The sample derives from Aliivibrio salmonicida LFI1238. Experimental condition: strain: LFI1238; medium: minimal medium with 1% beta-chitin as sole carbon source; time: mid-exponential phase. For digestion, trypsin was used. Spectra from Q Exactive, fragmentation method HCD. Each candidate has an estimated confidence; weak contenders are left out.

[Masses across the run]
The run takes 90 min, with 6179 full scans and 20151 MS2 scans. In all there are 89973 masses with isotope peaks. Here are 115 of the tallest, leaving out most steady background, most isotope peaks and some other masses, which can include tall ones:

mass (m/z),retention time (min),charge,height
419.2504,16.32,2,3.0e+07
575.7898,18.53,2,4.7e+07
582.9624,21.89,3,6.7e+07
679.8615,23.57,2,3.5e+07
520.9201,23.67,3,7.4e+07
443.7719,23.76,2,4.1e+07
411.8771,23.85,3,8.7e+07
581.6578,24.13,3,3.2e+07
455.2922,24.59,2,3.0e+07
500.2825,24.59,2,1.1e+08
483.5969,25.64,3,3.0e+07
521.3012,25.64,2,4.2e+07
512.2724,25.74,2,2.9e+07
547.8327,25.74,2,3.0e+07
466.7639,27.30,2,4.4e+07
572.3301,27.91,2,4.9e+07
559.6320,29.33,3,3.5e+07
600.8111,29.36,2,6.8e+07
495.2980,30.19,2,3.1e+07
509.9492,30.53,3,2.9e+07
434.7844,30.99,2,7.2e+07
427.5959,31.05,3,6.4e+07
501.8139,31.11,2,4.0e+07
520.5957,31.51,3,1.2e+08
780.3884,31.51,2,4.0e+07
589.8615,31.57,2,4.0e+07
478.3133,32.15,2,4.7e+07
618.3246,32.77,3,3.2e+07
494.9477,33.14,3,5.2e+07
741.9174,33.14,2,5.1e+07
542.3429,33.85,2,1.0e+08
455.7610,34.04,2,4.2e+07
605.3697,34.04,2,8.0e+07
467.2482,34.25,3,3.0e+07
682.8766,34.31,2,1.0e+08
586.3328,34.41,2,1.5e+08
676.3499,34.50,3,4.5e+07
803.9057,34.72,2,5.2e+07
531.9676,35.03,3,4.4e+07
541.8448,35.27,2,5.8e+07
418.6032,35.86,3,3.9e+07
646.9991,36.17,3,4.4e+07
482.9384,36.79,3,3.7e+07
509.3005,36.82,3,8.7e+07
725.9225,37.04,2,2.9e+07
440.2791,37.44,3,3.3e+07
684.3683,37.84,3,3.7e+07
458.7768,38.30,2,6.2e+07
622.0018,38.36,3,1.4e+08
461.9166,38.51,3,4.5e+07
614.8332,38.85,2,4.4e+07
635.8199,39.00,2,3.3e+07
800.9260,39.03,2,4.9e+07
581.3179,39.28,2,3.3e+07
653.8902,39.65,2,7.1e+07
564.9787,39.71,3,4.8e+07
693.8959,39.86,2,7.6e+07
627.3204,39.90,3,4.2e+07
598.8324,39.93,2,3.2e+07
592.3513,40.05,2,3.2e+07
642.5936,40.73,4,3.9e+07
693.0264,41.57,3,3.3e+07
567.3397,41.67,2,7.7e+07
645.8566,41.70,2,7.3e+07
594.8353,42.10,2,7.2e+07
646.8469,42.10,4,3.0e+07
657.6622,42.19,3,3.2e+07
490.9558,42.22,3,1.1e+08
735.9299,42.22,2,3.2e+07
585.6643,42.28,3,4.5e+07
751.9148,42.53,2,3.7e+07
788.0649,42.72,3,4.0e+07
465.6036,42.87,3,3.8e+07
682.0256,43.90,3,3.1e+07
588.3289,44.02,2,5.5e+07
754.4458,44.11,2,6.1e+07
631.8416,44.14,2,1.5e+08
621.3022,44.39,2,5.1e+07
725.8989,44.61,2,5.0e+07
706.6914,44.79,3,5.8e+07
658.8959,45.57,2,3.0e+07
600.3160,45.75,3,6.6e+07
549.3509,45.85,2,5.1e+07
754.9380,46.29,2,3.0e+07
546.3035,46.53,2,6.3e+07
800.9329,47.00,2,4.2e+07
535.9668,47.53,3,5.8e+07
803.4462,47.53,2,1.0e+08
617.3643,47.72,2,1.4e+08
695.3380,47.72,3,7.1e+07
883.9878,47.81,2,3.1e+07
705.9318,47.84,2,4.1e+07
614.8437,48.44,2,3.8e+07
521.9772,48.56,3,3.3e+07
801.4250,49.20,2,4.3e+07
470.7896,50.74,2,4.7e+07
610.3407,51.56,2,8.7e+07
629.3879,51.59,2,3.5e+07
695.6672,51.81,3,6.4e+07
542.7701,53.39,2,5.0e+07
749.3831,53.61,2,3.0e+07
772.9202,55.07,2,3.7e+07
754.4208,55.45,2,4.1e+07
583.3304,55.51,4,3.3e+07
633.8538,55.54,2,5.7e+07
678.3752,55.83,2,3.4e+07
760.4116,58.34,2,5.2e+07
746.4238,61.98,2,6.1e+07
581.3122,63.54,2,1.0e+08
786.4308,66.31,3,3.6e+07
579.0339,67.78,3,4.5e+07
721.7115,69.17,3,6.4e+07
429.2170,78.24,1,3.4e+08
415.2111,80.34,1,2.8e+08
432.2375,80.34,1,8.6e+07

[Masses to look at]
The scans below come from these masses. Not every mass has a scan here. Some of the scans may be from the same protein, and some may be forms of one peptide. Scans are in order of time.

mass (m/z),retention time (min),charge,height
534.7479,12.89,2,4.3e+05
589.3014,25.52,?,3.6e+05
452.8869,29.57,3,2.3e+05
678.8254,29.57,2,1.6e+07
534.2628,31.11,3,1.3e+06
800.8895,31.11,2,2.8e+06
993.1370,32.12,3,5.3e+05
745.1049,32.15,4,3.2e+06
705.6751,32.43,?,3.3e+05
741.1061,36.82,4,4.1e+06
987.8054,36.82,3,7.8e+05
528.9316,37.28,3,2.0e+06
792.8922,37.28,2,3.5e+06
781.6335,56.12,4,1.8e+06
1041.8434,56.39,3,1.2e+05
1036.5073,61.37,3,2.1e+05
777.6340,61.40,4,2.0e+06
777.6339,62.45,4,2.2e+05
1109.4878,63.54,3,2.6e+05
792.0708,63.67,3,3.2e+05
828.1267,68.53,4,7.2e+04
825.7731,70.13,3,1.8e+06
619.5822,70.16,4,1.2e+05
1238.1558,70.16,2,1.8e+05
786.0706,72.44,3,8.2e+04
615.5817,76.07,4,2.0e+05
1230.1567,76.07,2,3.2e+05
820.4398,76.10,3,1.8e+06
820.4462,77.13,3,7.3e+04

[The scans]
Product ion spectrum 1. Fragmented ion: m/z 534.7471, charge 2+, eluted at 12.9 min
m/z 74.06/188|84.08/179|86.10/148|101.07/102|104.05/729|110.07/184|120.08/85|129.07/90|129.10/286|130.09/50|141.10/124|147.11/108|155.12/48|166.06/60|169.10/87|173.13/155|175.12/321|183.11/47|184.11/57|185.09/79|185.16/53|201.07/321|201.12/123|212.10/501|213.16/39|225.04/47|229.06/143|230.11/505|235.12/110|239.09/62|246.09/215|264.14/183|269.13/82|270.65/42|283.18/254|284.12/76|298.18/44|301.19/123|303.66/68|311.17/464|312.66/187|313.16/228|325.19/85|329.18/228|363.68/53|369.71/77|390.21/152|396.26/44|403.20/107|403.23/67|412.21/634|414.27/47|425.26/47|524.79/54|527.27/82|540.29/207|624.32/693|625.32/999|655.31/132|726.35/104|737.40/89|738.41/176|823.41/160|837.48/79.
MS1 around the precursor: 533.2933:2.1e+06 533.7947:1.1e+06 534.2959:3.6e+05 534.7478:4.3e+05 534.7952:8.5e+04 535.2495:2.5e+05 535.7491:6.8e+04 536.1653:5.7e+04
Rank 1: MNPADHIDR, confident, 99%
Protein: 3-oxoacyl-[acyl-carrier-protein] synthase 1 (fabB, B6EIW2)
Peak assignments:
104.05: M immonium
412.21: y7(2+)
175.12: y1
246.09: b2
540.29: y4
110.07: H immonium
823.41: y7
86.10: L/I immonium
229.06: b2-17
655.31: y5
403.20: y7-18(2+)
726.35: y6
284.12: internal PAD
403.23: y3
363.68: y6(2+)
270.65: y4(2+)
Probably co-isolated: GATVLPHGTGR (2+, m/z 533.29): b2 129.07, b3 230.11, b4 329.18, y4 390.21, y5 527.27, y6 624.32, y7 737.40

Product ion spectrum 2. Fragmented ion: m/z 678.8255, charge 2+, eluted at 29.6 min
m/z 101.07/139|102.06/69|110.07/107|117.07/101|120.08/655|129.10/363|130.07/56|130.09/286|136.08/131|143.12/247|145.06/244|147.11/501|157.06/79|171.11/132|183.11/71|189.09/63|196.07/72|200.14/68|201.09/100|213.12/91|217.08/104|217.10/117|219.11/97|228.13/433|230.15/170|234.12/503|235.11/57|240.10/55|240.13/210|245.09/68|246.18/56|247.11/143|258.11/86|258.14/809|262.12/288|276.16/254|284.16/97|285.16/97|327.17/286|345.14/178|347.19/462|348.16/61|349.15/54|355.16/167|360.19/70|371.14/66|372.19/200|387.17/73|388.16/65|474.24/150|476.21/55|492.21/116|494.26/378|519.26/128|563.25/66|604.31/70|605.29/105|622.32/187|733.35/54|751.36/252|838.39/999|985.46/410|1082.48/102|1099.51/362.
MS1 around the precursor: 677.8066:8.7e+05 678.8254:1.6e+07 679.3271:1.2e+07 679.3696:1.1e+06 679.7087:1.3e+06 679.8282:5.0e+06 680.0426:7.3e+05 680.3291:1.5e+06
Rank 1: SGINFSEQFAEK, confident, 99%
Protein: 3-oxoacyl-[acyl-carrier-protein] synthase 1 (fabB, B6EIW2)
Peak assignments:
838.39: y7
258.14: b3
120.08: F immonium
234.12: internal NF-28
147.11: y1
347.19: y3
228.13: internal IN
985.46: y8
494.26: y4
129.10: y1-18
1099.51: y9
262.12: internal NF
130.09: y1-17
276.16: y2
751.36: y6
143.12: internal GI-28
145.06: b2
240.13: b3-18
372.19: b4
622.32: y5
345.14: internal SEQ
230.15: a3
355.16: b4-17
101.07: Q immonium
171.11: internal GI
519.26: b5
217.10: internal FS-18
492.21: internal FSEQ
605.29: y5-17
217.08: internal SE
1082.48: y9-17
117.07: a2
201.09: internal AE
219.11: internal FA
285.16: internal GIN
258.11: internal EQ
604.31: y5-18
102.06: E immonium
200.14: internal IN-28
189.09: internal SE-28
348.16: internal FAE
235.11: internal FS
240.10: internal EQ-18
476.21: internal EQFA
349.15: internal NFS
733.35: y6-18

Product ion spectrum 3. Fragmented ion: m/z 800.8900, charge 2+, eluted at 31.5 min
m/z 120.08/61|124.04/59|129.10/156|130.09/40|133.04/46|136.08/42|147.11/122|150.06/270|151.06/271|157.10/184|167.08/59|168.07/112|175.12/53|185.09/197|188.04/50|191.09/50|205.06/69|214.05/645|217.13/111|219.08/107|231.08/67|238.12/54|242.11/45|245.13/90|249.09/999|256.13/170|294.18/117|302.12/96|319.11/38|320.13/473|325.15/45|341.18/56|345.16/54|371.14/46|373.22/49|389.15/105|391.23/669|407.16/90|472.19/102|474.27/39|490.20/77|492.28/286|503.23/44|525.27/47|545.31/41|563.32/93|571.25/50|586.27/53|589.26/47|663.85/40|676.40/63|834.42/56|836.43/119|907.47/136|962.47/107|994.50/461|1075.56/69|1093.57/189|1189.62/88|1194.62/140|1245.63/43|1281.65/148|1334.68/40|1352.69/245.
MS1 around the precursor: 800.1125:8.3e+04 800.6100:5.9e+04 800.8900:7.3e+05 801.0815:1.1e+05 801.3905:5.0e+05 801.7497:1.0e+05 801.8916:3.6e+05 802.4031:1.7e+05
Rank 1: TM(ox)ASTVSAC(cam)LATPFK, confident, 99%
Protein: 3-oxoacyl-[acyl-carrier-protein] synthase 1 (fabB, B6EIW2)
Peak assignments:
249.09: b2
391.23: y3
320.13: b3
994.50: y9
492.28: y4
1352.69: y13
185.09: b2-64
1093.57: y10
256.13: b3-64
129.10: y1-18
1281.65: y12
1194.62: y11
907.47: y8
147.11: y1
836.43: y7
294.18: y2
217.13: internal PF-28
219.08: internal M(ox)A
389.15: b4-18
302.12: b3-18
563.32: y5
245.13: internal PF
407.16: b4
490.20: b5-18
1075.56: y10-18
231.08: b2-18
676.40: y6
120.08: F immonium
345.16: internal AC(cam)L
191.09: internal M(ox)A-28
373.22: y3-18
589.26: b6-18
133.04: C(cam) immonium
545.31: y5-18
1334.68: y13-18
130.09: y1-17
474.27: y4-18
319.11: internal SAC(cam)

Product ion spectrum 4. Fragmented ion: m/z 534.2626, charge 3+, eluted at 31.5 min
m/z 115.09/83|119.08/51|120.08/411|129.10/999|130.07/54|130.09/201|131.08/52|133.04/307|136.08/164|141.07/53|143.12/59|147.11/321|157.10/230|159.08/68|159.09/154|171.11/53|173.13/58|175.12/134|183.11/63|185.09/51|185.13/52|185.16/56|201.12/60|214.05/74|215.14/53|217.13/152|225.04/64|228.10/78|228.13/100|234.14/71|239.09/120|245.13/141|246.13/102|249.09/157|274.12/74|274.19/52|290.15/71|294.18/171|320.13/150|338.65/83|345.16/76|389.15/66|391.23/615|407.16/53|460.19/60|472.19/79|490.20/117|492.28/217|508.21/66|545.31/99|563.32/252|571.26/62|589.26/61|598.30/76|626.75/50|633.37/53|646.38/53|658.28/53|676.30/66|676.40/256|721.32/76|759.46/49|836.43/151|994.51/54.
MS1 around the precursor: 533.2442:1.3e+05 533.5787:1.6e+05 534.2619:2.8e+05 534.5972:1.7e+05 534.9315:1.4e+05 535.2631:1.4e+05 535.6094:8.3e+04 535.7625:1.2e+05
The same neutral mass as scan 3, in a different charge state and at about the same time. Shared peaks include scan 3's y1, y2, y3, y4, y5, y6, y7 and y9.
Rank 1: TM(ox)ASTVSAC(cam)LATPFK, confident, 99%
Protein: 3-oxoacyl-[acyl-carrier-protein] synthase 1 (fabB, B6EIW2)
Peak assignments:
129.10: y1-18
391.23: y3
120.08: F immonium
147.11: y1
133.04: C(cam) immonium
676.40: y6
563.32: y5
492.28: y4
130.09: y1-17
294.18: y2
249.09: b2
217.13: internal PF-28
836.43: y7
320.13: b3
245.13: internal PF
490.20: b5-18
246.13: internal C(cam)L-28
545.31: y5-18
345.16: internal AC(cam)L
274.12: internal C(cam)L
159.08: internal AS
508.21: b5
676.30: b7-18
389.15: b4-18
183.11: internal TV-18
589.26: b6-18
201.12: internal TV
173.13: internal TV-28
994.51: y9
141.07: internal AS-18
407.16: b4
131.08: internal AS-28
185.13: internal LA
185.09: b2-64

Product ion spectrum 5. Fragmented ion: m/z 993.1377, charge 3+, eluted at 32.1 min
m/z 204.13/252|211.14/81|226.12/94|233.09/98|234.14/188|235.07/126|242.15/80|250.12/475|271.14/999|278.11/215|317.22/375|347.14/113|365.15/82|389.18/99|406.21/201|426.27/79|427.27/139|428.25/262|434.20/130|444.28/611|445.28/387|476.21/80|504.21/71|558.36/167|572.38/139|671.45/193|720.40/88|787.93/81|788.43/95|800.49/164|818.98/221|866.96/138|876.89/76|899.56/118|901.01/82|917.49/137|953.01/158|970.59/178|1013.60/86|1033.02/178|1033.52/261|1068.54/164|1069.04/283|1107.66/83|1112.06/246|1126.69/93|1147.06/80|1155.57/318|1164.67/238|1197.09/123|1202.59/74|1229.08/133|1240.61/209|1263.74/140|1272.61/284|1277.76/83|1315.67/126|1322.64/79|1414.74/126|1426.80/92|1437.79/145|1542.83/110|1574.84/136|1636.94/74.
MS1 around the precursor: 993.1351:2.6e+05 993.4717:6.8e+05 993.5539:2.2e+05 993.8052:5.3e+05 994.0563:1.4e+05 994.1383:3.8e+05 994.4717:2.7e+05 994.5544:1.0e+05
Rank 1: GVNYSM(ox)SSAC(cam)ATSAHC(cam)IGHAVELIQLGK, confident, 99%
Protein: 3-oxoacyl-[acyl-carrier-protein] synthase 1 (fabB, B6EIW2)
Peak assignments:
271.14: b3
250.12: internal NY-28
445.28: y4
317.22: y3
1155.57: y22(2+)
1272.61: y24(2+)
1069.04: y20(2+) M+1
428.25: y4-17
1033.52: y19(2+) M+1
204.13: y2
1112.06: y21(2+)
1164.67: y11
278.11: internal NY
1240.61: y24-64(2+)
406.21: a4
671.45: y6
1033.02: y19(2+)
970.59: y9
558.36: y5
800.49: y7
1068.54: y20(2+)
953.01: y18(2+)
1437.79: y13
427.27: y4-18
866.96: y16(2+)
917.49: y17(2+)
1574.84: y14
1229.08: y23(2+)
434.20: b4
235.07: internal SM(ox)
1197.09: y23-64(2+)
899.56: y8
347.14: internal NYS-18
788.43: y14(2+) M+1
1277.76: y12
1107.66: y10
365.15: internal NYS
787.93: y14(2+)
1147.06: y22-17(2+)
242.15: internal IQ
504.21: b5-17

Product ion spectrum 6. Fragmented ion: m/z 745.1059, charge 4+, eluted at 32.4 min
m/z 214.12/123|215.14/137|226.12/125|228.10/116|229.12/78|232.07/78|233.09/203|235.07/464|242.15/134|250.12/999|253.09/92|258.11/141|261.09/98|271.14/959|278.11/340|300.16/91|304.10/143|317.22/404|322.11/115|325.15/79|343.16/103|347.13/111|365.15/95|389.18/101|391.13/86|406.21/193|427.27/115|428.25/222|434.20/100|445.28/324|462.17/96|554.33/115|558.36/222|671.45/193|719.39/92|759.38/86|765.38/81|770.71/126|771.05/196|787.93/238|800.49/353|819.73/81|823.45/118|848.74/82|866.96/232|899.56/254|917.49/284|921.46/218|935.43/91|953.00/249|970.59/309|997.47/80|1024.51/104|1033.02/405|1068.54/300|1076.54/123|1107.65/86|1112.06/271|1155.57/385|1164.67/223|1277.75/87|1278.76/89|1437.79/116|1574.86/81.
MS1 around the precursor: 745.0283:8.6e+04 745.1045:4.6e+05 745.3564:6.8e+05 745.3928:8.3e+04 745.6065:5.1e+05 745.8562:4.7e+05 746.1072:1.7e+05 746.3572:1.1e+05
Same neutral mass as scan 5, at another charge and at about the same time. Shared peaks include scan 5's y14(2+), y16(2+), y17(2+), y18(2+), y19(2+), y20(2+), y21(2+) and y22(2+).
Rank 1: GVNYSM(ox)SSAC(cam)ATSAHC(cam)IGHAVELIQLGK, confident, 99%
Protein: 3-oxoacyl-[acyl-carrier-protein] synthase 1 (fabB, B6EIW2)
Peak assignments:
250.12: internal NY-28
271.14: b3
235.07: internal SM(ox)
1033.02: y19(2+)
317.22: y3
1155.57: y22(2+)
800.49: y7
278.11: internal NY
445.28: y4
970.59: y9
1068.54: y20(2+)
917.49: y17(2+)
1112.06: y21(2+)
899.56: y8
953.00: y18(2+)
787.93: y14(2+)
866.96: y16(2+)
1164.67: y11
558.36: y5
428.25: y4-17
771.05: y22(3+) M+1
406.21: a4
671.45: y6
304.10: internal SM(ox)S-18
242.15: internal IQ
770.71: y22(3+)
214.12: internal VN
823.45: y15(2+)
1437.79: y13
427.27: y4-18
554.33: y10(2+)
322.11: internal SM(ox)S
347.13: internal NYS-18
1024.51: y19-17(2+)
434.20: b4
365.15: internal NYS
719.39: y13(2+)
300.16: internal AVE
1278.76: y12 M+1
1277.75: y12
1107.65: y10
848.74: y24(3+)
819.73: y23(3+)
1574.86: y14
229.12: internal VE
232.07: internal AC(cam)

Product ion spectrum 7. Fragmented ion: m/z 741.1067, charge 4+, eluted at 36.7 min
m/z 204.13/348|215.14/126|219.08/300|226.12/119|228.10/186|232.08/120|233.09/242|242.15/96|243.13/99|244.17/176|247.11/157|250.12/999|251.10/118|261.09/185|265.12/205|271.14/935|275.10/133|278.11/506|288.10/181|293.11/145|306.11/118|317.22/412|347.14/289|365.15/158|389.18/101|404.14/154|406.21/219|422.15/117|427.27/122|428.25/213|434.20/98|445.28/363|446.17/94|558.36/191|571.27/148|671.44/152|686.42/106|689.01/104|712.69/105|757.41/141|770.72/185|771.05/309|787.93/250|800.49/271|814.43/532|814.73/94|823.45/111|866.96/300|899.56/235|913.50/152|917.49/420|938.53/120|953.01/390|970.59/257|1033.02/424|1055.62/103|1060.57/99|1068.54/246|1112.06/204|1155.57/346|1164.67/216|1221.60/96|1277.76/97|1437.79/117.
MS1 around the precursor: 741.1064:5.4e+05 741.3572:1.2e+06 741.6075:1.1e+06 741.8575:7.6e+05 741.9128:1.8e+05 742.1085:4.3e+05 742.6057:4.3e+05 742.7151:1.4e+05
Relative to scan 5, the neutral mass is about 15.99 Da lighter. The peaks in common include that scan's y14(2+), y16(2+), y17(2+), y18(2+), y19(2+), y20(2+), y21(2+) and y22(2+).
Rank 1: GVNYSMSSAC(cam)ATSAHC(cam)IGHAVELIQLGK, confident, 99%
Protein: 3-oxoacyl-[acyl-carrier-protein] synthase 1 (fabB, B6EIW2)
Peak assignments:
250.12: internal NY-28
271.14: b3
814.43: y15-18(2+)
278.11: internal NY
1033.02: y19(2+)
917.49: y17(2+)
317.22: y3
953.01: y18(2+)
445.28: y4
204.13: y2
1155.57: y22(2+)
771.05: y22(3+) M+1
219.08: internal SM
866.96: y16(2+)
347.14: internal NYS-18
800.49: y7
970.59: y9
787.93: y14(2+)
1068.54: y20(2+)
233.09: internal YS-18
899.56: y8
406.21: a4
1164.67: y11
428.25: y4-17
1112.06: y21(2+)
558.36: y5
770.72: y22(3+)
288.10: internal SMS-18
365.15: internal NYS
671.44: y6
215.14: internal EL-28
427.27: y4-18
232.08: internal AC(cam)
306.11: internal SMS
251.10: internal YS
1437.79: y13
823.45: y15(2+)
712.69: y20(3+)
689.01: y19(3+)
243.13: internal EL
434.20: b4
1277.76: y12
242.15: internal IQ
Probably co-isolated: EYEFVGPSLTDPK (2+, m/z 741.36): y2 244.17, b2 293.11, b3 422.15, y7 757.41, y9 913.50, y10 1060.57

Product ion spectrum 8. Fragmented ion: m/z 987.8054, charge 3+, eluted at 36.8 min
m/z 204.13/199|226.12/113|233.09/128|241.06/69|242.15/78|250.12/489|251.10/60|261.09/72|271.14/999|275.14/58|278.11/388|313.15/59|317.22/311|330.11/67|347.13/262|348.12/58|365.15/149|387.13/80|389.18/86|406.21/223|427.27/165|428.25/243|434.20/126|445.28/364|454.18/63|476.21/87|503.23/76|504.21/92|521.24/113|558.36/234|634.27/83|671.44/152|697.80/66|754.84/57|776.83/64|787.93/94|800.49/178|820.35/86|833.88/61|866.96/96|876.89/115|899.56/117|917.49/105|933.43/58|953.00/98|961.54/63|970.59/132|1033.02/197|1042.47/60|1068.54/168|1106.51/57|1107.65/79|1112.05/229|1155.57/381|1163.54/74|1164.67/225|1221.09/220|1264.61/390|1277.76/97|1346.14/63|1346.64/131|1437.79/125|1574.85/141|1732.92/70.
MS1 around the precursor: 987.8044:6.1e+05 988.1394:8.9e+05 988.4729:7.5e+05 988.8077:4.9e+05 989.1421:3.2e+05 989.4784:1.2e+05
Same neutral mass as scan 7, at another charge and at about the same time. Shared peaks include scan 7's y14(2+), y16(2+), y17(2+), y18(2+), y19(2+), y20(2+), y21(2+) and y22(2+).
Rank 1: GVNYSMSSAC(cam)ATSAHC(cam)IGHAVELIQLGK, confident, 99%
Protein: 3-oxoacyl-[acyl-carrier-protein] synthase 1 (fabB, B6EIW2)
Peak assignments:
271.14: b3
250.12: internal NY-28
1264.61: y24(2+)
278.11: internal NY
1155.57: y22(2+)
445.28: y4
317.22: y3
347.13: internal NYS-18
428.25: y4-17
558.36: y5
1112.05: y21(2+)
1164.67: y11
406.21: a4
1221.09: y23(2+)
204.13: y2
1033.02: y19(2+)
800.49: y7
1068.54: y20(2+)
427.27: y4-18
671.44: y6
365.15: internal NYS
1574.85: y14
970.59: y9
1346.64: y25(2+) M+1
233.09: internal YS-18
434.20: b4
1437.79: y13
899.56: y8
521.24: b5
917.49: y17(2+)
953.00: y18(2+)
1277.76: y12
866.96: y16(2+)
787.93: y14(2+)
504.21: b5-17
634.27: b6-18
1107.65: y10
242.15: internal IQ
503.23: b5-18
1732.92: y16
1346.14: y25(2+)
251.10: internal YS

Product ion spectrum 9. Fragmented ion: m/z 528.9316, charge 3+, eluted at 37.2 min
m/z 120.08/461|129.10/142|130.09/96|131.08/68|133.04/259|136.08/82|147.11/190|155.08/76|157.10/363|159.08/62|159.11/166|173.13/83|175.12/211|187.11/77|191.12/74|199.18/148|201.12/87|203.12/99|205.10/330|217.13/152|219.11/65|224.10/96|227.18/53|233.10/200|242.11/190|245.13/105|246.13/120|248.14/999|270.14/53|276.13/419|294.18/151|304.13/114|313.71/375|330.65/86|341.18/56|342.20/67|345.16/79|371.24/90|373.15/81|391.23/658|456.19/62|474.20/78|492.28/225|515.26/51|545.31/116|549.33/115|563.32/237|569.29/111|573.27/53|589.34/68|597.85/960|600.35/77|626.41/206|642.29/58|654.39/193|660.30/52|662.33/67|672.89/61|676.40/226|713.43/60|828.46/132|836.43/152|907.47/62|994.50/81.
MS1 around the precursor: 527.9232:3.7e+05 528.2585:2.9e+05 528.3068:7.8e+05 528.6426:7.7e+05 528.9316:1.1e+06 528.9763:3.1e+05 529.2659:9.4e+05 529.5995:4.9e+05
Against scan 3, the neutral mass is about 15.99 Da lighter. The peaks in common include that scan's y2, y3, y4, y5, y6, y7, y8 and y9. Shifted by that mass: scan 3's b2 to 233.10, b3 to 304.13.
Rank 1: TMASTVSAC(cam)LATPFK, confident, 99%
Protein: 3-oxoacyl-[acyl-carrier-protein] synthase 1 (fabB, B6EIW2)
Peak assignments:
391.23: y3
120.08: F immonium
276.13: a3
205.10: a2
133.04: C(cam) immonium
563.32: y5
676.40: y6
492.28: y4
233.10: b2
147.11: y1
836.43: y7
294.18: y2
129.10: y1-18
545.31: y5-18
304.13: b3
130.09: y1-17
373.15: b4-18
994.50: y9
345.16: internal AC(cam)L
474.20: b5-18
907.47: y8
573.27: b6-18
270.14: internal ATP
660.30: b7-18
Probably co-isolated: ILDLASPIGR (2+, m/z 527.82): y1 175.12, b2 227.18, b3 342.20, y6 600.35, y7 713.43, y8 828.46

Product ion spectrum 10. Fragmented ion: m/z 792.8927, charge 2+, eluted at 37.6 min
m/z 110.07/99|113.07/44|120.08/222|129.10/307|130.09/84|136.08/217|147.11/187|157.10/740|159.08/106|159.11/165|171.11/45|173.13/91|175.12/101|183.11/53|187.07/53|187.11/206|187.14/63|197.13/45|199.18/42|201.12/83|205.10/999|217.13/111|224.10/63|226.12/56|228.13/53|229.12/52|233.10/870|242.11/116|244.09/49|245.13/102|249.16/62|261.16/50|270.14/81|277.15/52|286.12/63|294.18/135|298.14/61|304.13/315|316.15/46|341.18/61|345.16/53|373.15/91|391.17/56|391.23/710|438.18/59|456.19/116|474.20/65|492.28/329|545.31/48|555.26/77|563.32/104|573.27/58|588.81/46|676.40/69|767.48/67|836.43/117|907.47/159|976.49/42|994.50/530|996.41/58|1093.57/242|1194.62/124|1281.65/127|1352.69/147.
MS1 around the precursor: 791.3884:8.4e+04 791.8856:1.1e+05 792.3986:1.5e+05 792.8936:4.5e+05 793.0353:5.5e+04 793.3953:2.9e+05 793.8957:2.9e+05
Same neutral mass as scan 9, at another charge and at about the same time. Recurring here: that scan's y2, y3, y4, y5, y6, y7, y8 and y9.
Rank 1: TMASTVSAC(cam)LATPFK, confident, 99%
Protein: 3-oxoacyl-[acyl-carrier-protein] synthase 1 (fabB, B6EIW2)
Peak assignments:
205.10: a2
233.10: b2
391.23: y3
994.50: y9
492.28: y4
304.13: b3
129.10: y1-18
1093.57: y10
120.08: F immonium
187.11: internal VS
147.11: y1
159.11: internal VS-28
907.47: y8
1352.69: y13
294.18: y2
1281.65: y12
1194.62: y11
836.43: y7
217.13: internal PF-28
159.08: internal AS
563.32: y5
245.13: internal PF
173.13: internal TV-28
373.15: b4-18
130.09: y1-17
201.12: internal TV
270.14: internal ATP
676.40: y6
474.20: b5-18
286.12: b3-18
573.27: b6-18
391.17: b4
183.11: internal TV-18
345.16: internal AC(cam)L
277.15: y2-17
545.31: y5-18
588.81: y11-18(2+)
976.49: y9-18

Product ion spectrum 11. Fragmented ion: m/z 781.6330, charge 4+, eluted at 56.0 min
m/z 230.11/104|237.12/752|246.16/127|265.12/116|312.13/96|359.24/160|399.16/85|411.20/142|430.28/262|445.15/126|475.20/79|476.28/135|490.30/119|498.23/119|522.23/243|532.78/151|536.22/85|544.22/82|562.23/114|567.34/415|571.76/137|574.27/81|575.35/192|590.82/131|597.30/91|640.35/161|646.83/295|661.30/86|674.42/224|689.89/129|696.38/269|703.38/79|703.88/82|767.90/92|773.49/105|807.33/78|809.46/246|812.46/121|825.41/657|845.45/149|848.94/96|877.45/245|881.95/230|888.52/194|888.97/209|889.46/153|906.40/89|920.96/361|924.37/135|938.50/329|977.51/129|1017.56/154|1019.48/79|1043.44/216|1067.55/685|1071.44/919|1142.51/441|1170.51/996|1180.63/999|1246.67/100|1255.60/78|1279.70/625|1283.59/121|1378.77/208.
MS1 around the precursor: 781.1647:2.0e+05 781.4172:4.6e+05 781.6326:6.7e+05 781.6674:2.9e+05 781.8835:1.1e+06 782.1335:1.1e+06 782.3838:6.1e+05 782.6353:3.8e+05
Rank 1: TYDTDRDGFVISGGGGM(ox)VVIEELEHALAR, confident, 99%
Protein: 3-oxoacyl-[acyl-carrier-protein] synthase 1 (fabB, B6EIW2)
Peak assignments:
1180.63: y10
1170.51: b10
1071.44: b9
237.12: a2
1067.55: y9
1279.70: y11
1142.51: a10
567.34: y5
920.96: y18(2+)
938.50: y8
696.38: y6
430.28: y4
809.46: y7
877.45: y17(2+)
1043.44: a9
888.97: y18-64(2+)
1378.77: y12
640.35: y11(2+)
359.24: y3
845.45: y17-64(2+)
924.37: b8
590.82: y10(2+)
977.51: y19(2+)
689.89: y12(2+)
246.16: y2
1283.59: b11
265.12: b2
848.94: y16(2+)
536.22: b9(2+)
1255.60: a11

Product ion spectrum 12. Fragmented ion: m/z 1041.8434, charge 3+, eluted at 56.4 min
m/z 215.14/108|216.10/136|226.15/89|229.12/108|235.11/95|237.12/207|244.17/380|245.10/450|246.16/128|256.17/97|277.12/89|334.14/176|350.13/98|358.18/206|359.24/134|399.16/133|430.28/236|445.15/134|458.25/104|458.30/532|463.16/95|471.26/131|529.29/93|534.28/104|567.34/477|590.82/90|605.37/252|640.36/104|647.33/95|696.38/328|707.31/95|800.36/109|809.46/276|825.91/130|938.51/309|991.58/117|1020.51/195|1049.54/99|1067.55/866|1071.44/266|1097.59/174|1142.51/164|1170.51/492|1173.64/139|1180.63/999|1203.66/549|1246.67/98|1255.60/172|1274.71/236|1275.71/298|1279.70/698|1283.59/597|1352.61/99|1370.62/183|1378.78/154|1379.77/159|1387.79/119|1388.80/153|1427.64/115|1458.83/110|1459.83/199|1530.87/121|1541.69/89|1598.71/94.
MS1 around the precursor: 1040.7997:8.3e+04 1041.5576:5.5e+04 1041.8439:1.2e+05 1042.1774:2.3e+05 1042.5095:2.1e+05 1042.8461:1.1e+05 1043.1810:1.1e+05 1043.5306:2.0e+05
The same neutral mass as scan 11, at another charge and at about the same time. Shared peaks include that scan's y7, y8, y9, y10, y10(2+), y11, y11(2+) and y12.
Rank 1: TYDTDRDGFVISGGGGM(ox)VVIEELEHALAR, confident, 99%
Protein: 3-oxoacyl-[acyl-carrier-protein] synthase 1 (fabB, B6EIW2)
Peak assignments:
1180.63: y10
1067.55: y9
1279.70: y11
1283.59: b11
1170.51: b10
567.34: y5
696.38: y6
938.51: y8
809.46: y7
1071.44: b9
430.28: y4
237.12: a2
1020.51: prec-64(3+)
1370.62: b12
1255.60: a11
1142.51: a10
1379.77: y12 M+1
1378.78: y12
359.24: y3
246.16: y2
1427.64: b13
534.28: y9(2+)
640.36: y11(2+)
1352.61: b12-18
1049.54: y9-18
256.17: internal ALA
1598.71: b16
590.82: y10(2+)
1541.69: b15

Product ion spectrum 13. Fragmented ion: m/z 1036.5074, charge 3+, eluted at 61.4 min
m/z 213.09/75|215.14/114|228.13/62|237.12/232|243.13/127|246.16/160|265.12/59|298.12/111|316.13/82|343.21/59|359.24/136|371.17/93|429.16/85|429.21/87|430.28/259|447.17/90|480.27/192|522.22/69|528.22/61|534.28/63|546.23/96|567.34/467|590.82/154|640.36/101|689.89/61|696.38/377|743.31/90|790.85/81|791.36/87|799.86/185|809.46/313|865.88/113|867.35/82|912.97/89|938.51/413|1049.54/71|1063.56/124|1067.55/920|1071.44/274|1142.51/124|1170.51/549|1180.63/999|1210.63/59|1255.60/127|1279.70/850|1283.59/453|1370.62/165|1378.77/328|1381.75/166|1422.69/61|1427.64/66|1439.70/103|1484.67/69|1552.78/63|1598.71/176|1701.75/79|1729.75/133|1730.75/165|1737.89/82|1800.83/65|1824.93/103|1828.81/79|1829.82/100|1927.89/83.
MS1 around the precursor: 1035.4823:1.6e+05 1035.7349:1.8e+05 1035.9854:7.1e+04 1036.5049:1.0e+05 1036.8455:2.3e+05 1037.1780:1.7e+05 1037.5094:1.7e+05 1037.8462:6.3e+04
Against scan 11, this peptide measures about 16.00 Da lighter. Recurring here: scan 11's y8, y9, y10, y10(2+), y11, y11(2+), y12 and y12(2+). Shifted by that mass, divided by the ion's charge: that scan's y18(2+) to 912.97.
Rank 1: TYDTDRDGFVISGGGGMVVIEELEHALAR, confident, 99%
Protein: 3-oxoacyl-[acyl-carrier-protein] synthase 1 (fabB, B6EIW2)
Peak assignments:
1180.63: y10
1067.55: y9
1279.70: y11
1170.51: b10
567.34: y5
1283.59: b11
938.51: y8
696.38: y6
1378.77: y12
809.46: y7
1071.44: b9
430.28: y4
237.12: a2
799.86: b16(2+)
1598.71: b16
1730.75: b17 M+1
1370.62: b12
246.16: y2
590.82: y10(2+)
359.24: y3
1729.75: b17
243.13: internal IE
1255.60: a11
1142.51: a10
215.14: internal IE-28
1824.93: y18
640.36: y11(2+)
1829.82: b18 M+1
912.97: y18(2+)
791.36: b16-18(2+) M+1
1927.89: b19
1737.89: y17
867.35: b7
790.85: b16-18(2+)
1701.75: a17
1828.81: b18
1049.54: y9-18
1484.67: b14
1427.64: b13
1800.83: a18
534.28: y9(2+)
1422.69: b27-18(2+)
689.89: y12(2+)
265.12: b2

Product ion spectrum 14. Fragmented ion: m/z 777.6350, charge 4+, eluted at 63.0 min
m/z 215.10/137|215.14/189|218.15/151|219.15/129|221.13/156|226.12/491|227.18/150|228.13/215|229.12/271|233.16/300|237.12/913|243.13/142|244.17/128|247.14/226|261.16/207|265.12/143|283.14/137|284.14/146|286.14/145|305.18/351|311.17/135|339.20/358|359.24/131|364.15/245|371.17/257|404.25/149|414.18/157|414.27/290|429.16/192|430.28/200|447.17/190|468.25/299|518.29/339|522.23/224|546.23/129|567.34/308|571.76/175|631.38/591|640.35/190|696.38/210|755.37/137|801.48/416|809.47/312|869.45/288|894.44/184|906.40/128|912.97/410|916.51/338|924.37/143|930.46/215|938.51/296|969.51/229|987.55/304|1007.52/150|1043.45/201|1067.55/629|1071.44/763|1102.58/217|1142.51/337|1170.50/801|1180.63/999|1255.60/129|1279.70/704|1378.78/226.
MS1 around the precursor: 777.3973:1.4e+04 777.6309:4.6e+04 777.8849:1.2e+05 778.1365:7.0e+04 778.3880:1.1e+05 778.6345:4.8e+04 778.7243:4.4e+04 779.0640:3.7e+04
Same neutral mass as scan 13, in a different charge state, but 2 min later. Recurring here: that scan's y7, y8, y9, y10, y11, y11(2+), y12 and y18(2+).
Rank 1: TYDTDRDGFVISGGGGMVVIEELEHALAR, confident, 99%
Protein: 3-oxoacyl-[acyl-carrier-protein] synthase 1 (fabB, B6EIW2)
Peak assignments:
1180.63: y10
237.12: a2
1170.50: b10
1071.44: b9
1279.70: y11
1067.55: y9
912.97: y18(2+)
1142.51: a10
809.47: y7
938.51: y8
869.45: y17(2+)
969.51: y19(2+)
247.14: internal FV
1378.78: y12
696.38: y6
1043.45: a9
430.28: y4
640.35: y11(2+)
215.14: internal IE-28
265.12: b2
924.37: b8
243.13: internal IE
359.24: y3
219.15: internal FV-28
906.40: b18-17(2+)

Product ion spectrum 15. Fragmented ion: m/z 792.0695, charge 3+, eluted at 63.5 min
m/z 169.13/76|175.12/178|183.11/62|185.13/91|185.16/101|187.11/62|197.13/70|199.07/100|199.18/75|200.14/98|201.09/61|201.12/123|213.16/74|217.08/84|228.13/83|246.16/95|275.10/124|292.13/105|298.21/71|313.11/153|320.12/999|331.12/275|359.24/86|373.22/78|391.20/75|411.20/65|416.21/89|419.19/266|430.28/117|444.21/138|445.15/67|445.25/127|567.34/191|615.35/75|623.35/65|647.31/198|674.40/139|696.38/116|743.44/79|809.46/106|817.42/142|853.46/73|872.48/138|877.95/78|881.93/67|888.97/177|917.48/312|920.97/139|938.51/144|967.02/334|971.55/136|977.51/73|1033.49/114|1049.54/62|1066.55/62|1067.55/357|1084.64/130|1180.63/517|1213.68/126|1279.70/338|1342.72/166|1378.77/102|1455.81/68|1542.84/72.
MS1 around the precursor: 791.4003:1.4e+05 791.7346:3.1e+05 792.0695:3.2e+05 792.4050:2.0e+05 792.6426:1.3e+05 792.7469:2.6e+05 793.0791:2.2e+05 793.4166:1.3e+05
Rank 1: DGFVISGGGGM(ox)VVIEELEHALAR picked at isotope +2, confident, 99%
Protein: 3-oxoacyl-[acyl-carrier-protein] synthase 1 (fabB, B6EIW2)
Peak assignments:
320.12: b3
1180.63: y10
1067.55: y9
1279.70: y11
419.19: b4
567.34: y5
175.12: y1
888.97: y18-64(2+)
938.51: y8
920.97: y18(2+)
201.12: internal IS
430.28: y4
696.38: y6
809.46: y7
292.13: a3
1378.77: y12
185.16: internal VI-28
246.16: y2
185.13: internal AL
359.24: y3
391.20: a4
213.16: internal VI
977.51: y19(2+)
1049.54: y9-18
183.11: internal IS-18

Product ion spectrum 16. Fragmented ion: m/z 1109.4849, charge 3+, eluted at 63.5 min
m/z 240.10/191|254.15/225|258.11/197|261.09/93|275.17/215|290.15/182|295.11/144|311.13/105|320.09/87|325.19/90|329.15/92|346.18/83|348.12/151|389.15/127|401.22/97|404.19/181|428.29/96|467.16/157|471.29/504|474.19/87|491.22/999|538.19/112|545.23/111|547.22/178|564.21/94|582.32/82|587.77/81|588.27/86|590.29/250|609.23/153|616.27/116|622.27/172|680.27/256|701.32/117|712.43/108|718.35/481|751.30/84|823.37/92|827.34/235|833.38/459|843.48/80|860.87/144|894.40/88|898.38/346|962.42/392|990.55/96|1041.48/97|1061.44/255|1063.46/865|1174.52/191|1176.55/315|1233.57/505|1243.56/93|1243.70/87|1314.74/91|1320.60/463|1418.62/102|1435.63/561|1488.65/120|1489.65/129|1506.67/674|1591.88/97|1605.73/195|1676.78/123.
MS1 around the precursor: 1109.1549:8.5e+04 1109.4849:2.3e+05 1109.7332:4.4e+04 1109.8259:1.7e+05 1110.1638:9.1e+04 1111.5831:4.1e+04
Rank 1: FM(ox)GDAAAFAYISMEQAVADSGLTEDQVSNDR picked at isotope +1, leaning, 80%; alternatively FM(ox)GDAAAFAYISMEQ(deam)AVADSGLTEDQVSNDR, doubtful, 10%
Protein: 3-oxoacyl-[acyl-carrier-protein] synthase 1 (fabB, B6EIW2)
Peak assignments for the first candidate:
491.22: y4
1063.46: y9
1506.67: y14
1435.63: y13
1233.57: y11
718.35: y6
1320.60: y12
833.38: y7
962.42: y8
898.38: b9
1176.55: y10
680.27: b7
1061.44: b10
590.29: y5
827.34: b8
258.11: internal EQ
1605.73: y15
1174.52: b11
240.10: internal EQ-18
290.15: y2
404.19: y3
467.16: b4
609.23: b6
348.12: internal SME
295.11: b2
1489.65: y14-17
389.15: internal MEQ
1676.78: y16
1488.65: y14-18
701.32: y6-17
616.27: b7-64
538.19: b5
545.23: b6-64
311.13: internal EQA-18
261.09: internal ME
329.15: internal EQA
894.40: y17-17(2+)
320.09: internal M(ox)GD
474.19: y4-17

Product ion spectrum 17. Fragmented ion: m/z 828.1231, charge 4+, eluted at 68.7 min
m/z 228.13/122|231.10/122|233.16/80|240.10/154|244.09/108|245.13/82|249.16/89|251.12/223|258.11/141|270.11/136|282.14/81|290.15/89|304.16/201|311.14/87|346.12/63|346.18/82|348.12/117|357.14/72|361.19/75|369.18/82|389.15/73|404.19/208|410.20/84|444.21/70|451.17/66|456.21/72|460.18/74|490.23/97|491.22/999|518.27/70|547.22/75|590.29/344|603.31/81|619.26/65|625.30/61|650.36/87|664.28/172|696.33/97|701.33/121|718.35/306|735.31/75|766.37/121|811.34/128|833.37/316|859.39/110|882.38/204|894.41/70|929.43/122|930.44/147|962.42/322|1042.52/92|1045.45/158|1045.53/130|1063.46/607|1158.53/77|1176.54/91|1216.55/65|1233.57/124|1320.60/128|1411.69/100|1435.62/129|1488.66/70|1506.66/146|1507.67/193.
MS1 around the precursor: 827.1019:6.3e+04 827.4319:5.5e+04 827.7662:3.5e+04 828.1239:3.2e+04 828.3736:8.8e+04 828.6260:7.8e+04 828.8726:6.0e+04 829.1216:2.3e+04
Rank 1: FMGDAAAFAYISMEQAVADSGLTEDQVSNDR, confident, 99%
Protein: 3-oxoacyl-[acyl-carrier-protein] synthase 1 (fabB, B6EIW2)
Peak assignments:
491.22: y4
1063.46: y9
590.29: y5
962.42: y8
833.37: y7
718.35: y6
251.12: a2
404.19: y3
882.38: b9
1507.67: y29-17(2+)
664.28: b7
1045.45: b10
240.10: internal EQ-18
1506.66: y14
258.11: internal EQ
1435.62: y13
811.34: b8
1320.60: y12
1233.57: y11
228.13: internal QV
231.10: internal TE
701.33: y6-17
348.12: internal SME
244.09: internal DQ
1176.54: y10
290.15: y2
1158.53: b11
361.19: internal AAAF
460.18: internal MEQA
389.15: internal MEQ
1488.66: y14-18
894.41: y17-17(2+)
451.17: b4
1216.55: y11-17
346.12: internal TED

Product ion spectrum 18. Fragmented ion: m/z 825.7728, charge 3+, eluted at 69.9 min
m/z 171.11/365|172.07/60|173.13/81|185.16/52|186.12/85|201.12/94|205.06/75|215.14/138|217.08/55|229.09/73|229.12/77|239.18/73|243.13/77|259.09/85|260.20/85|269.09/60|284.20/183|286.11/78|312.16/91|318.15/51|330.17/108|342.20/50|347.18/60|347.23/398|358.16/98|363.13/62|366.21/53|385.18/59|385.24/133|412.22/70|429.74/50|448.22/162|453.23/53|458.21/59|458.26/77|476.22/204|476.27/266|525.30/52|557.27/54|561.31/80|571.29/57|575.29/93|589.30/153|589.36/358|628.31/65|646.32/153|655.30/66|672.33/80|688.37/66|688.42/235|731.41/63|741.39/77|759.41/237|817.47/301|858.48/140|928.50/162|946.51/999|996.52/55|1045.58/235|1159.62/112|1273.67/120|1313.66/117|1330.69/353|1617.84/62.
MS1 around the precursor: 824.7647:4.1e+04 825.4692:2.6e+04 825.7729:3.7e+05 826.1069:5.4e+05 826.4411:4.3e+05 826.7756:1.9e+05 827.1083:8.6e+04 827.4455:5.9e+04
Rank 1: AVITGM(ox)GIVSSIGNNVEEVLESLK, confident, 99%
Protein: 3-oxoacyl-[acyl-carrier-protein] synthase 1 (fabB, B6EIW2)
Peak assignments:
946.51: y8
347.23: y3
171.11: b2
589.36: y5
1330.69: y12
817.47: y7
476.27: y4
759.41: b8
688.42: y6
1045.58: y9
284.20: b3
928.50: y8-18
589.30: b6
646.32: b7
858.48: b9
215.14: internal IT
385.24: b4
1273.67: y11
1313.66: y12-17
1159.62: y10
330.17: internal LES
358.16: internal VEE
201.12: internal SI
312.16: internal LES-18
259.09: internal EE
260.20: y2
173.13: internal SI-28
561.31: a6
286.11: internal GNN
458.26: y4-18
243.13: internal LE
229.12: internal VE
741.39: b8-18
205.06: internal GM(ox)
229.09: internal NN
628.31: b7-18
731.41: a8
363.13: internal TGM(ox)G
1617.84: y15
172.07: internal GN
385.18: internal GNNV
571.29: b6-18
217.08: internal ES
525.30: b6-64
318.15: internal M(ox)GI
342.20: internal EVL

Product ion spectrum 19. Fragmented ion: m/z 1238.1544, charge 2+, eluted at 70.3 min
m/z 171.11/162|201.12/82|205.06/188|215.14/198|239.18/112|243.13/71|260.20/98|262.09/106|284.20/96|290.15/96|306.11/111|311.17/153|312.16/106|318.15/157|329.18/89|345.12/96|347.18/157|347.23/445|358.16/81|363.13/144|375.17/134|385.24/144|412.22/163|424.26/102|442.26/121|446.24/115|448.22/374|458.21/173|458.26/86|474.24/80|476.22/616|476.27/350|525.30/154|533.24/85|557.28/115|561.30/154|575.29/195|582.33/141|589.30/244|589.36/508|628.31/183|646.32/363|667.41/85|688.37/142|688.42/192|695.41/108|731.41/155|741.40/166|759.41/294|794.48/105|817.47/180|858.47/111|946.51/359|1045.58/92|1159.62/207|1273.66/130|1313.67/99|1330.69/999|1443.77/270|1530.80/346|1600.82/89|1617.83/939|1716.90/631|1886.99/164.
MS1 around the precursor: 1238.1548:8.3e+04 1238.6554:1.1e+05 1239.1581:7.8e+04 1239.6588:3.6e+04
The same neutral mass as scan 18, at another charge and at about the same time. Recurring here: that scan's y6, y7, y8, y9, y10, y11, y12 and y15.
Rank 1: AVITGM(ox)GIVSSIGNNVEEVLESLK, confident, 99%
Protein: 3-oxoacyl-[acyl-carrier-protein] synthase 1 (fabB, B6EIW2)
Peak assignments:
1330.69: y12
1617.83: y15
1716.90: y16
589.36: y5
347.23: y3
646.32: b7
946.51: y8
476.27: y4
1530.80: y14
759.41: b8
1443.77: y13
589.30: b6
1159.62: y10
215.14: internal IT
688.42: y6
205.06: internal GM(ox)
628.31: b7-18
817.47: y7
741.40: b8-18
1886.99: y18
171.11: b2
318.15: internal M(ox)GI
731.41: a8
561.30: a6
525.30: b6-64
363.13: internal TGM(ox)G
385.24: b4
582.33: b7-64
375.17: internal GM(ox)GI
1273.66: y11
442.26: b5
306.11: internal TGM(ox)
858.47: b9
695.41: b8-64
262.09: internal GM(ox)G
794.48: b9-64
424.26: b5-18
260.20: y2
284.20: b3
1045.58: y9
458.26: y4-18
201.12: internal SI
358.16: internal VEE
243.13: internal LE

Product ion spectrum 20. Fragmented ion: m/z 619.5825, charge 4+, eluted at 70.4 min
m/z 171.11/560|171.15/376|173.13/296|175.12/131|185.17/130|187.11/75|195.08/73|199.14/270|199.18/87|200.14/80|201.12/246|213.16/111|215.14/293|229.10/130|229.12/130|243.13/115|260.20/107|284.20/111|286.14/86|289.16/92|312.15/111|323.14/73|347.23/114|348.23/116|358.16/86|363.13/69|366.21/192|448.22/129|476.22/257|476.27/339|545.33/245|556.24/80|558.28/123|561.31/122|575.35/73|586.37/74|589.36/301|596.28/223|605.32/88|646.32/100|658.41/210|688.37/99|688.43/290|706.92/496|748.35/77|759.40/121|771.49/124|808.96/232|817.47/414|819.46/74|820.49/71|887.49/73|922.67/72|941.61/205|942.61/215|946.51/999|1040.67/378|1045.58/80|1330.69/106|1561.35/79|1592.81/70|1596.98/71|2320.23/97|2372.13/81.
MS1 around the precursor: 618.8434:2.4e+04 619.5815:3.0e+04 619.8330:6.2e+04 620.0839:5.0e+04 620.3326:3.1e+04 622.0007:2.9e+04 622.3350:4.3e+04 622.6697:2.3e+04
Same neutral mass as scan 18, in a different charge state. Shared peaks include scan 18's y3, y4, y5, y6, y7, y8, y9 and y12.
Rank 1: AVITGM(ox)GIVSSIGNNVEEVLESLK, confident, 99%
Protein: 3-oxoacyl-[acyl-carrier-protein] synthase 1 (fabB, B6EIW2)
Peak assignments:
946.51: y8
171.11: b2
817.47: y7
476.27: y4
589.36: y5
688.43: y6
759.40: b8
347.23: y3
284.20: b3
260.20: y2
1330.69: y12
646.32: b7
358.16: internal VEE
1045.58: y9
363.13: internal TGM(ox)G

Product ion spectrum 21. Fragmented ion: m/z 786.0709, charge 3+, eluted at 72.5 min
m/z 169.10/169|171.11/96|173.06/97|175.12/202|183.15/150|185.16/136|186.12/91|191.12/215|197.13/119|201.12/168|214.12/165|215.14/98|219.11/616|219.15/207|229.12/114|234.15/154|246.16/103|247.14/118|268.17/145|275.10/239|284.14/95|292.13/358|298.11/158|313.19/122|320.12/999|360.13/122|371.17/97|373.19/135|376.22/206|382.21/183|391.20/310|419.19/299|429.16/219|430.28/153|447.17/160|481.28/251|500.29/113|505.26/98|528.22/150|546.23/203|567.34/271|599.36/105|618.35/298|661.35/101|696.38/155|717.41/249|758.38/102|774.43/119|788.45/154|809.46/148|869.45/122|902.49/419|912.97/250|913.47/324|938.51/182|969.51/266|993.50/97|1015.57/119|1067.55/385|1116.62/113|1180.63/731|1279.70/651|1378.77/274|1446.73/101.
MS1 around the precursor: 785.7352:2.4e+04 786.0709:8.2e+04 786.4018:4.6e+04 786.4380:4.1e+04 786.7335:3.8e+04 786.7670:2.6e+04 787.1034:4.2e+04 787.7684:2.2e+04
Compared with scan 13, the neutral mass is about 751.31 Da lighter. The peaks in common include scan 13's y6, y7, y8, y9, y10, y11, y12 and y18(2+). Moved by the same mass: that scan's b9 to 320.12 (b3 here), b10 to 419.19 (b4 here).
Rank 1: DGFVISGGGGMVVIEELEHALAR, confident, 99%
Protein: 3-oxoacyl-[acyl-carrier-protein] synthase 1 (fabB, B6EIW2)
Peak assignments:
320.12: b3
1180.63: y10
1279.70: y11
1067.55: y9
292.13: a3
913.47: y18(2+) M+1
391.20: a4
419.19: b4
1378.77: y12
567.34: y5
969.51: y19(2+)
912.97: y18(2+)
219.15: internal FV-28
175.12: y1
938.51: y8
201.12: internal IS
696.38: y6
430.28: y4
809.46: y7
869.45: y17(2+)
247.14: internal FV
246.16: y2
173.06: b2
Probably co-isolated: FALPAVNVVNTDTINAVLEAASK (3+, m/z 786.43): b2 219.11, y2 234.15, y4 376.22, b5 500.29, y5 505.26, b6 599.36, y6 618.35, y7 717.41, y8 788.45, y9 902.49, y10 1015.57, y11 1116.62

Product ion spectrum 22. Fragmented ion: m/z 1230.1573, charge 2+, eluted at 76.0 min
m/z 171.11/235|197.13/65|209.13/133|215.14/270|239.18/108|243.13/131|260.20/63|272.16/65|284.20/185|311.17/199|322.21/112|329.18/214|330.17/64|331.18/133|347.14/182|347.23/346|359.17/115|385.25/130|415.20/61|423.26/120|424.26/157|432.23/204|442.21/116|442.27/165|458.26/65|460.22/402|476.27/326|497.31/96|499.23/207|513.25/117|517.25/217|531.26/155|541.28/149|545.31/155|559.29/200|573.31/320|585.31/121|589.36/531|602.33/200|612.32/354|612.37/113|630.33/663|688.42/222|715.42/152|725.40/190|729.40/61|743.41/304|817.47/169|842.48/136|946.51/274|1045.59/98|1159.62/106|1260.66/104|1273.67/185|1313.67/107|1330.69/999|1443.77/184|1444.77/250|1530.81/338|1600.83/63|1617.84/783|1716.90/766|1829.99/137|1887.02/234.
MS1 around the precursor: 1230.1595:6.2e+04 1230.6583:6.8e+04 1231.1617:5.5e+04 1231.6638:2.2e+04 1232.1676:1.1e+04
Compared with scan 19, this peptide measures about 15.99 Da lighter. Shared peaks include that scan's y10, y11, y12, y13, y14, y15, y16 and y18. Moved by the same mass: that scan's b6 to 573.31, b7 to 630.33, b8 to 743.41, b9 to 842.48.
Rank 1: AVITGMGIVSSIGNNVEEVLESLK, confident, 99%
Protein: 3-oxoacyl-[acyl-carrier-protein] synthase 1 (fabB, B6EIW2)
Peak assignments:
1330.69: y12
1617.84: y15
1716.90: y16
630.33: b7
589.36: y5
612.32: b7-18
347.23: y3
1530.81: y14
476.27: y4
573.31: b6
743.41: b8
946.51: y8
215.14: internal IT
1444.77: y13 M+1
171.11: b2
1887.02: y18
688.42: y6
602.33: a7
725.40: b8-18
1273.67: y11
284.20: b3
1443.77: y13
347.14: internal TGMG
817.47: y7
442.27: b5
424.26: b5-18
545.31: a6
715.42: a8
1829.99: y17
842.48: b9
243.13: internal LE
385.25: b4
359.17: internal GMGI
1313.67: y12-17
1159.62: y10
1045.59: y9
197.13: internal IT-18
272.16: internal ITG
458.26: y4-18
330.17: internal LES
260.20: y2

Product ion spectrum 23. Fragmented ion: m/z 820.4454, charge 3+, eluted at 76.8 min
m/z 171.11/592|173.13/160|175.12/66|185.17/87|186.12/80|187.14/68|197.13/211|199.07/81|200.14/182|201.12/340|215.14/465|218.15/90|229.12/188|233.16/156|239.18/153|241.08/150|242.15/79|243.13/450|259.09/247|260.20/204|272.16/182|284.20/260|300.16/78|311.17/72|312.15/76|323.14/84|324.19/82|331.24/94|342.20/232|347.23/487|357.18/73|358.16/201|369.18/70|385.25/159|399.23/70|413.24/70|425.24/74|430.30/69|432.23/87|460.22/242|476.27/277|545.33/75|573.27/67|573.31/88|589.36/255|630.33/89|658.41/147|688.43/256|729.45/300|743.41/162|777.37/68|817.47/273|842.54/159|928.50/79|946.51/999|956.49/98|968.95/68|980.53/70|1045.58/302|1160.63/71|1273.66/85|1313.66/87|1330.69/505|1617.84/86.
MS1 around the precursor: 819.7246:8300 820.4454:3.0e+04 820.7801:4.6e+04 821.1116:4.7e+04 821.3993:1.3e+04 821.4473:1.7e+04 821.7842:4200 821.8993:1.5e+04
The same neutral mass as scan 22, at another charge. Recurring here: scan 22's y5, y6, y7, y8, y9, y11, y12 and y15.
Rank 1: AVITGMGIVSSIGNNVEEVLESLK, confident, 99%
Protein: 3-oxoacyl-[acyl-carrier-protein] synthase 1 (fabB, B6EIW2)
Peak assignments:
946.51: y8
171.11: b2
1330.69: y12
347.23: y3
215.14: internal IT
243.13: internal LE
201.12: internal SI
1045.58: y9
476.27: y4
817.47: y7
284.20: b3
688.43: y6
589.36: y5
259.09: internal EE
342.20: internal EVL
197.13: internal IT-18
260.20: y2
358.16: internal VEE
229.12: internal VE
272.16: internal ITG
743.41: b8
173.13: internal SI-28
385.25: b4
241.08: internal EE-18
630.33: b7
573.31: b6
1313.66: y12-17
1617.84: y15
1273.66: y11
324.19: internal EVL-18
928.50: y8-18
187.14: internal IT-28

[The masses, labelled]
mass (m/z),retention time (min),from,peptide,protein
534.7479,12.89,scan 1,MNPADHIDR,fabB
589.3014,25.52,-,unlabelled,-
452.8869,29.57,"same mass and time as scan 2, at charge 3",SGINFSEQFAEK,fabB
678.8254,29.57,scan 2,SGINFSEQFAEK,fabB
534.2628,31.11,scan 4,TM(ox)ASTVSAC(cam)LATPFK,fabB
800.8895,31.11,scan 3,TM(ox)ASTVSAC(cam)LATPFK,fabB
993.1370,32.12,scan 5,GVNYSM(ox)SSAC(cam)ATSAHC(cam)IGHAVELIQLGK,fabB
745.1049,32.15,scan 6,GVNYSM(ox)SSAC(cam)ATSAHC(cam)IGHAVELIQLGK,fabB
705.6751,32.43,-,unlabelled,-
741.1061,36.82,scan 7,GVNYSMSSAC(cam)ATSAHC(cam)IGHAVELIQLGK,fabB
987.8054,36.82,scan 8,GVNYSMSSAC(cam)ATSAHC(cam)IGHAVELIQLGK,fabB
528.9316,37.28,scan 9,TMASTVSAC(cam)LATPFK,fabB
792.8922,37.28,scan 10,TMASTVSAC(cam)LATPFK,fabB
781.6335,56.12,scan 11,TYDTDRDGFVISGGGGM(ox)VVIEELEHALAR,fabB
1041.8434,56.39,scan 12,TYDTDRDGFVISGGGGM(ox)VVIEELEHALAR,fabB
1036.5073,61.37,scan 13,TYDTDRDGFVISGGGGMVVIEELEHALAR,fabB
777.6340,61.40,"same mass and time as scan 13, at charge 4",TYDTDRDGFVISGGGGMVVIEELEHALAR,fabB
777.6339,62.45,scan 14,TYDTDRDGFVISGGGGMVVIEELEHALAR,fabB
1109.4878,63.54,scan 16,FM(ox)GDAAAFAYISMEQAVADSGLTEDQVSNDR picked at isotope +1 (uncertain),fabB
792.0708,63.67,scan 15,DGFVISGGGGM(ox)VVIEELEHALAR picked at isotope +2,fabB
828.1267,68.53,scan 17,FMGDAAAFAYISMEQAVADSGLTEDQVSNDR,fabB
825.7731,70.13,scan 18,AVITGM(ox)GIVSSIGNNVEEVLESLK,fabB
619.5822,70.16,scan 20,AVITGM(ox)GIVSSIGNNVEEVLESLK,fabB
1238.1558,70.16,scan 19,AVITGM(ox)GIVSSIGNNVEEVLESLK,fabB
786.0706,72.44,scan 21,DGFVISGGGGMVVIEELEHALAR,fabB
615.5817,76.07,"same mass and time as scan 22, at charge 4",AVITGMGIVSSIGNNVEEVLESLK,fabB
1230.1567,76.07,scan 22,AVITGMGIVSSIGNNVEEVLESLK,fabB
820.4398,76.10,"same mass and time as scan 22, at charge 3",AVITGMGIVSSIGNNVEEVLESLK,fabB
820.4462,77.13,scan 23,AVITGMGIVSSIGNNVEEVLESLK,fabB

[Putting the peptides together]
- Scans 1, 2, 3, 4, 5, 6, 7, 8, 9, 10, 11, 12, 13, 14, 15, 16, 17, 18, 19, 20, 21, 22 and 23: 8 peptides of 3-oxoacyl-[acyl-carrier-protein] synthase 1 (fabB, B6EIW2). These scans cover residues 4-27, 31-42, 54-62, 67-97, 135-149, 152-179 and 219-247 of its 403 residues.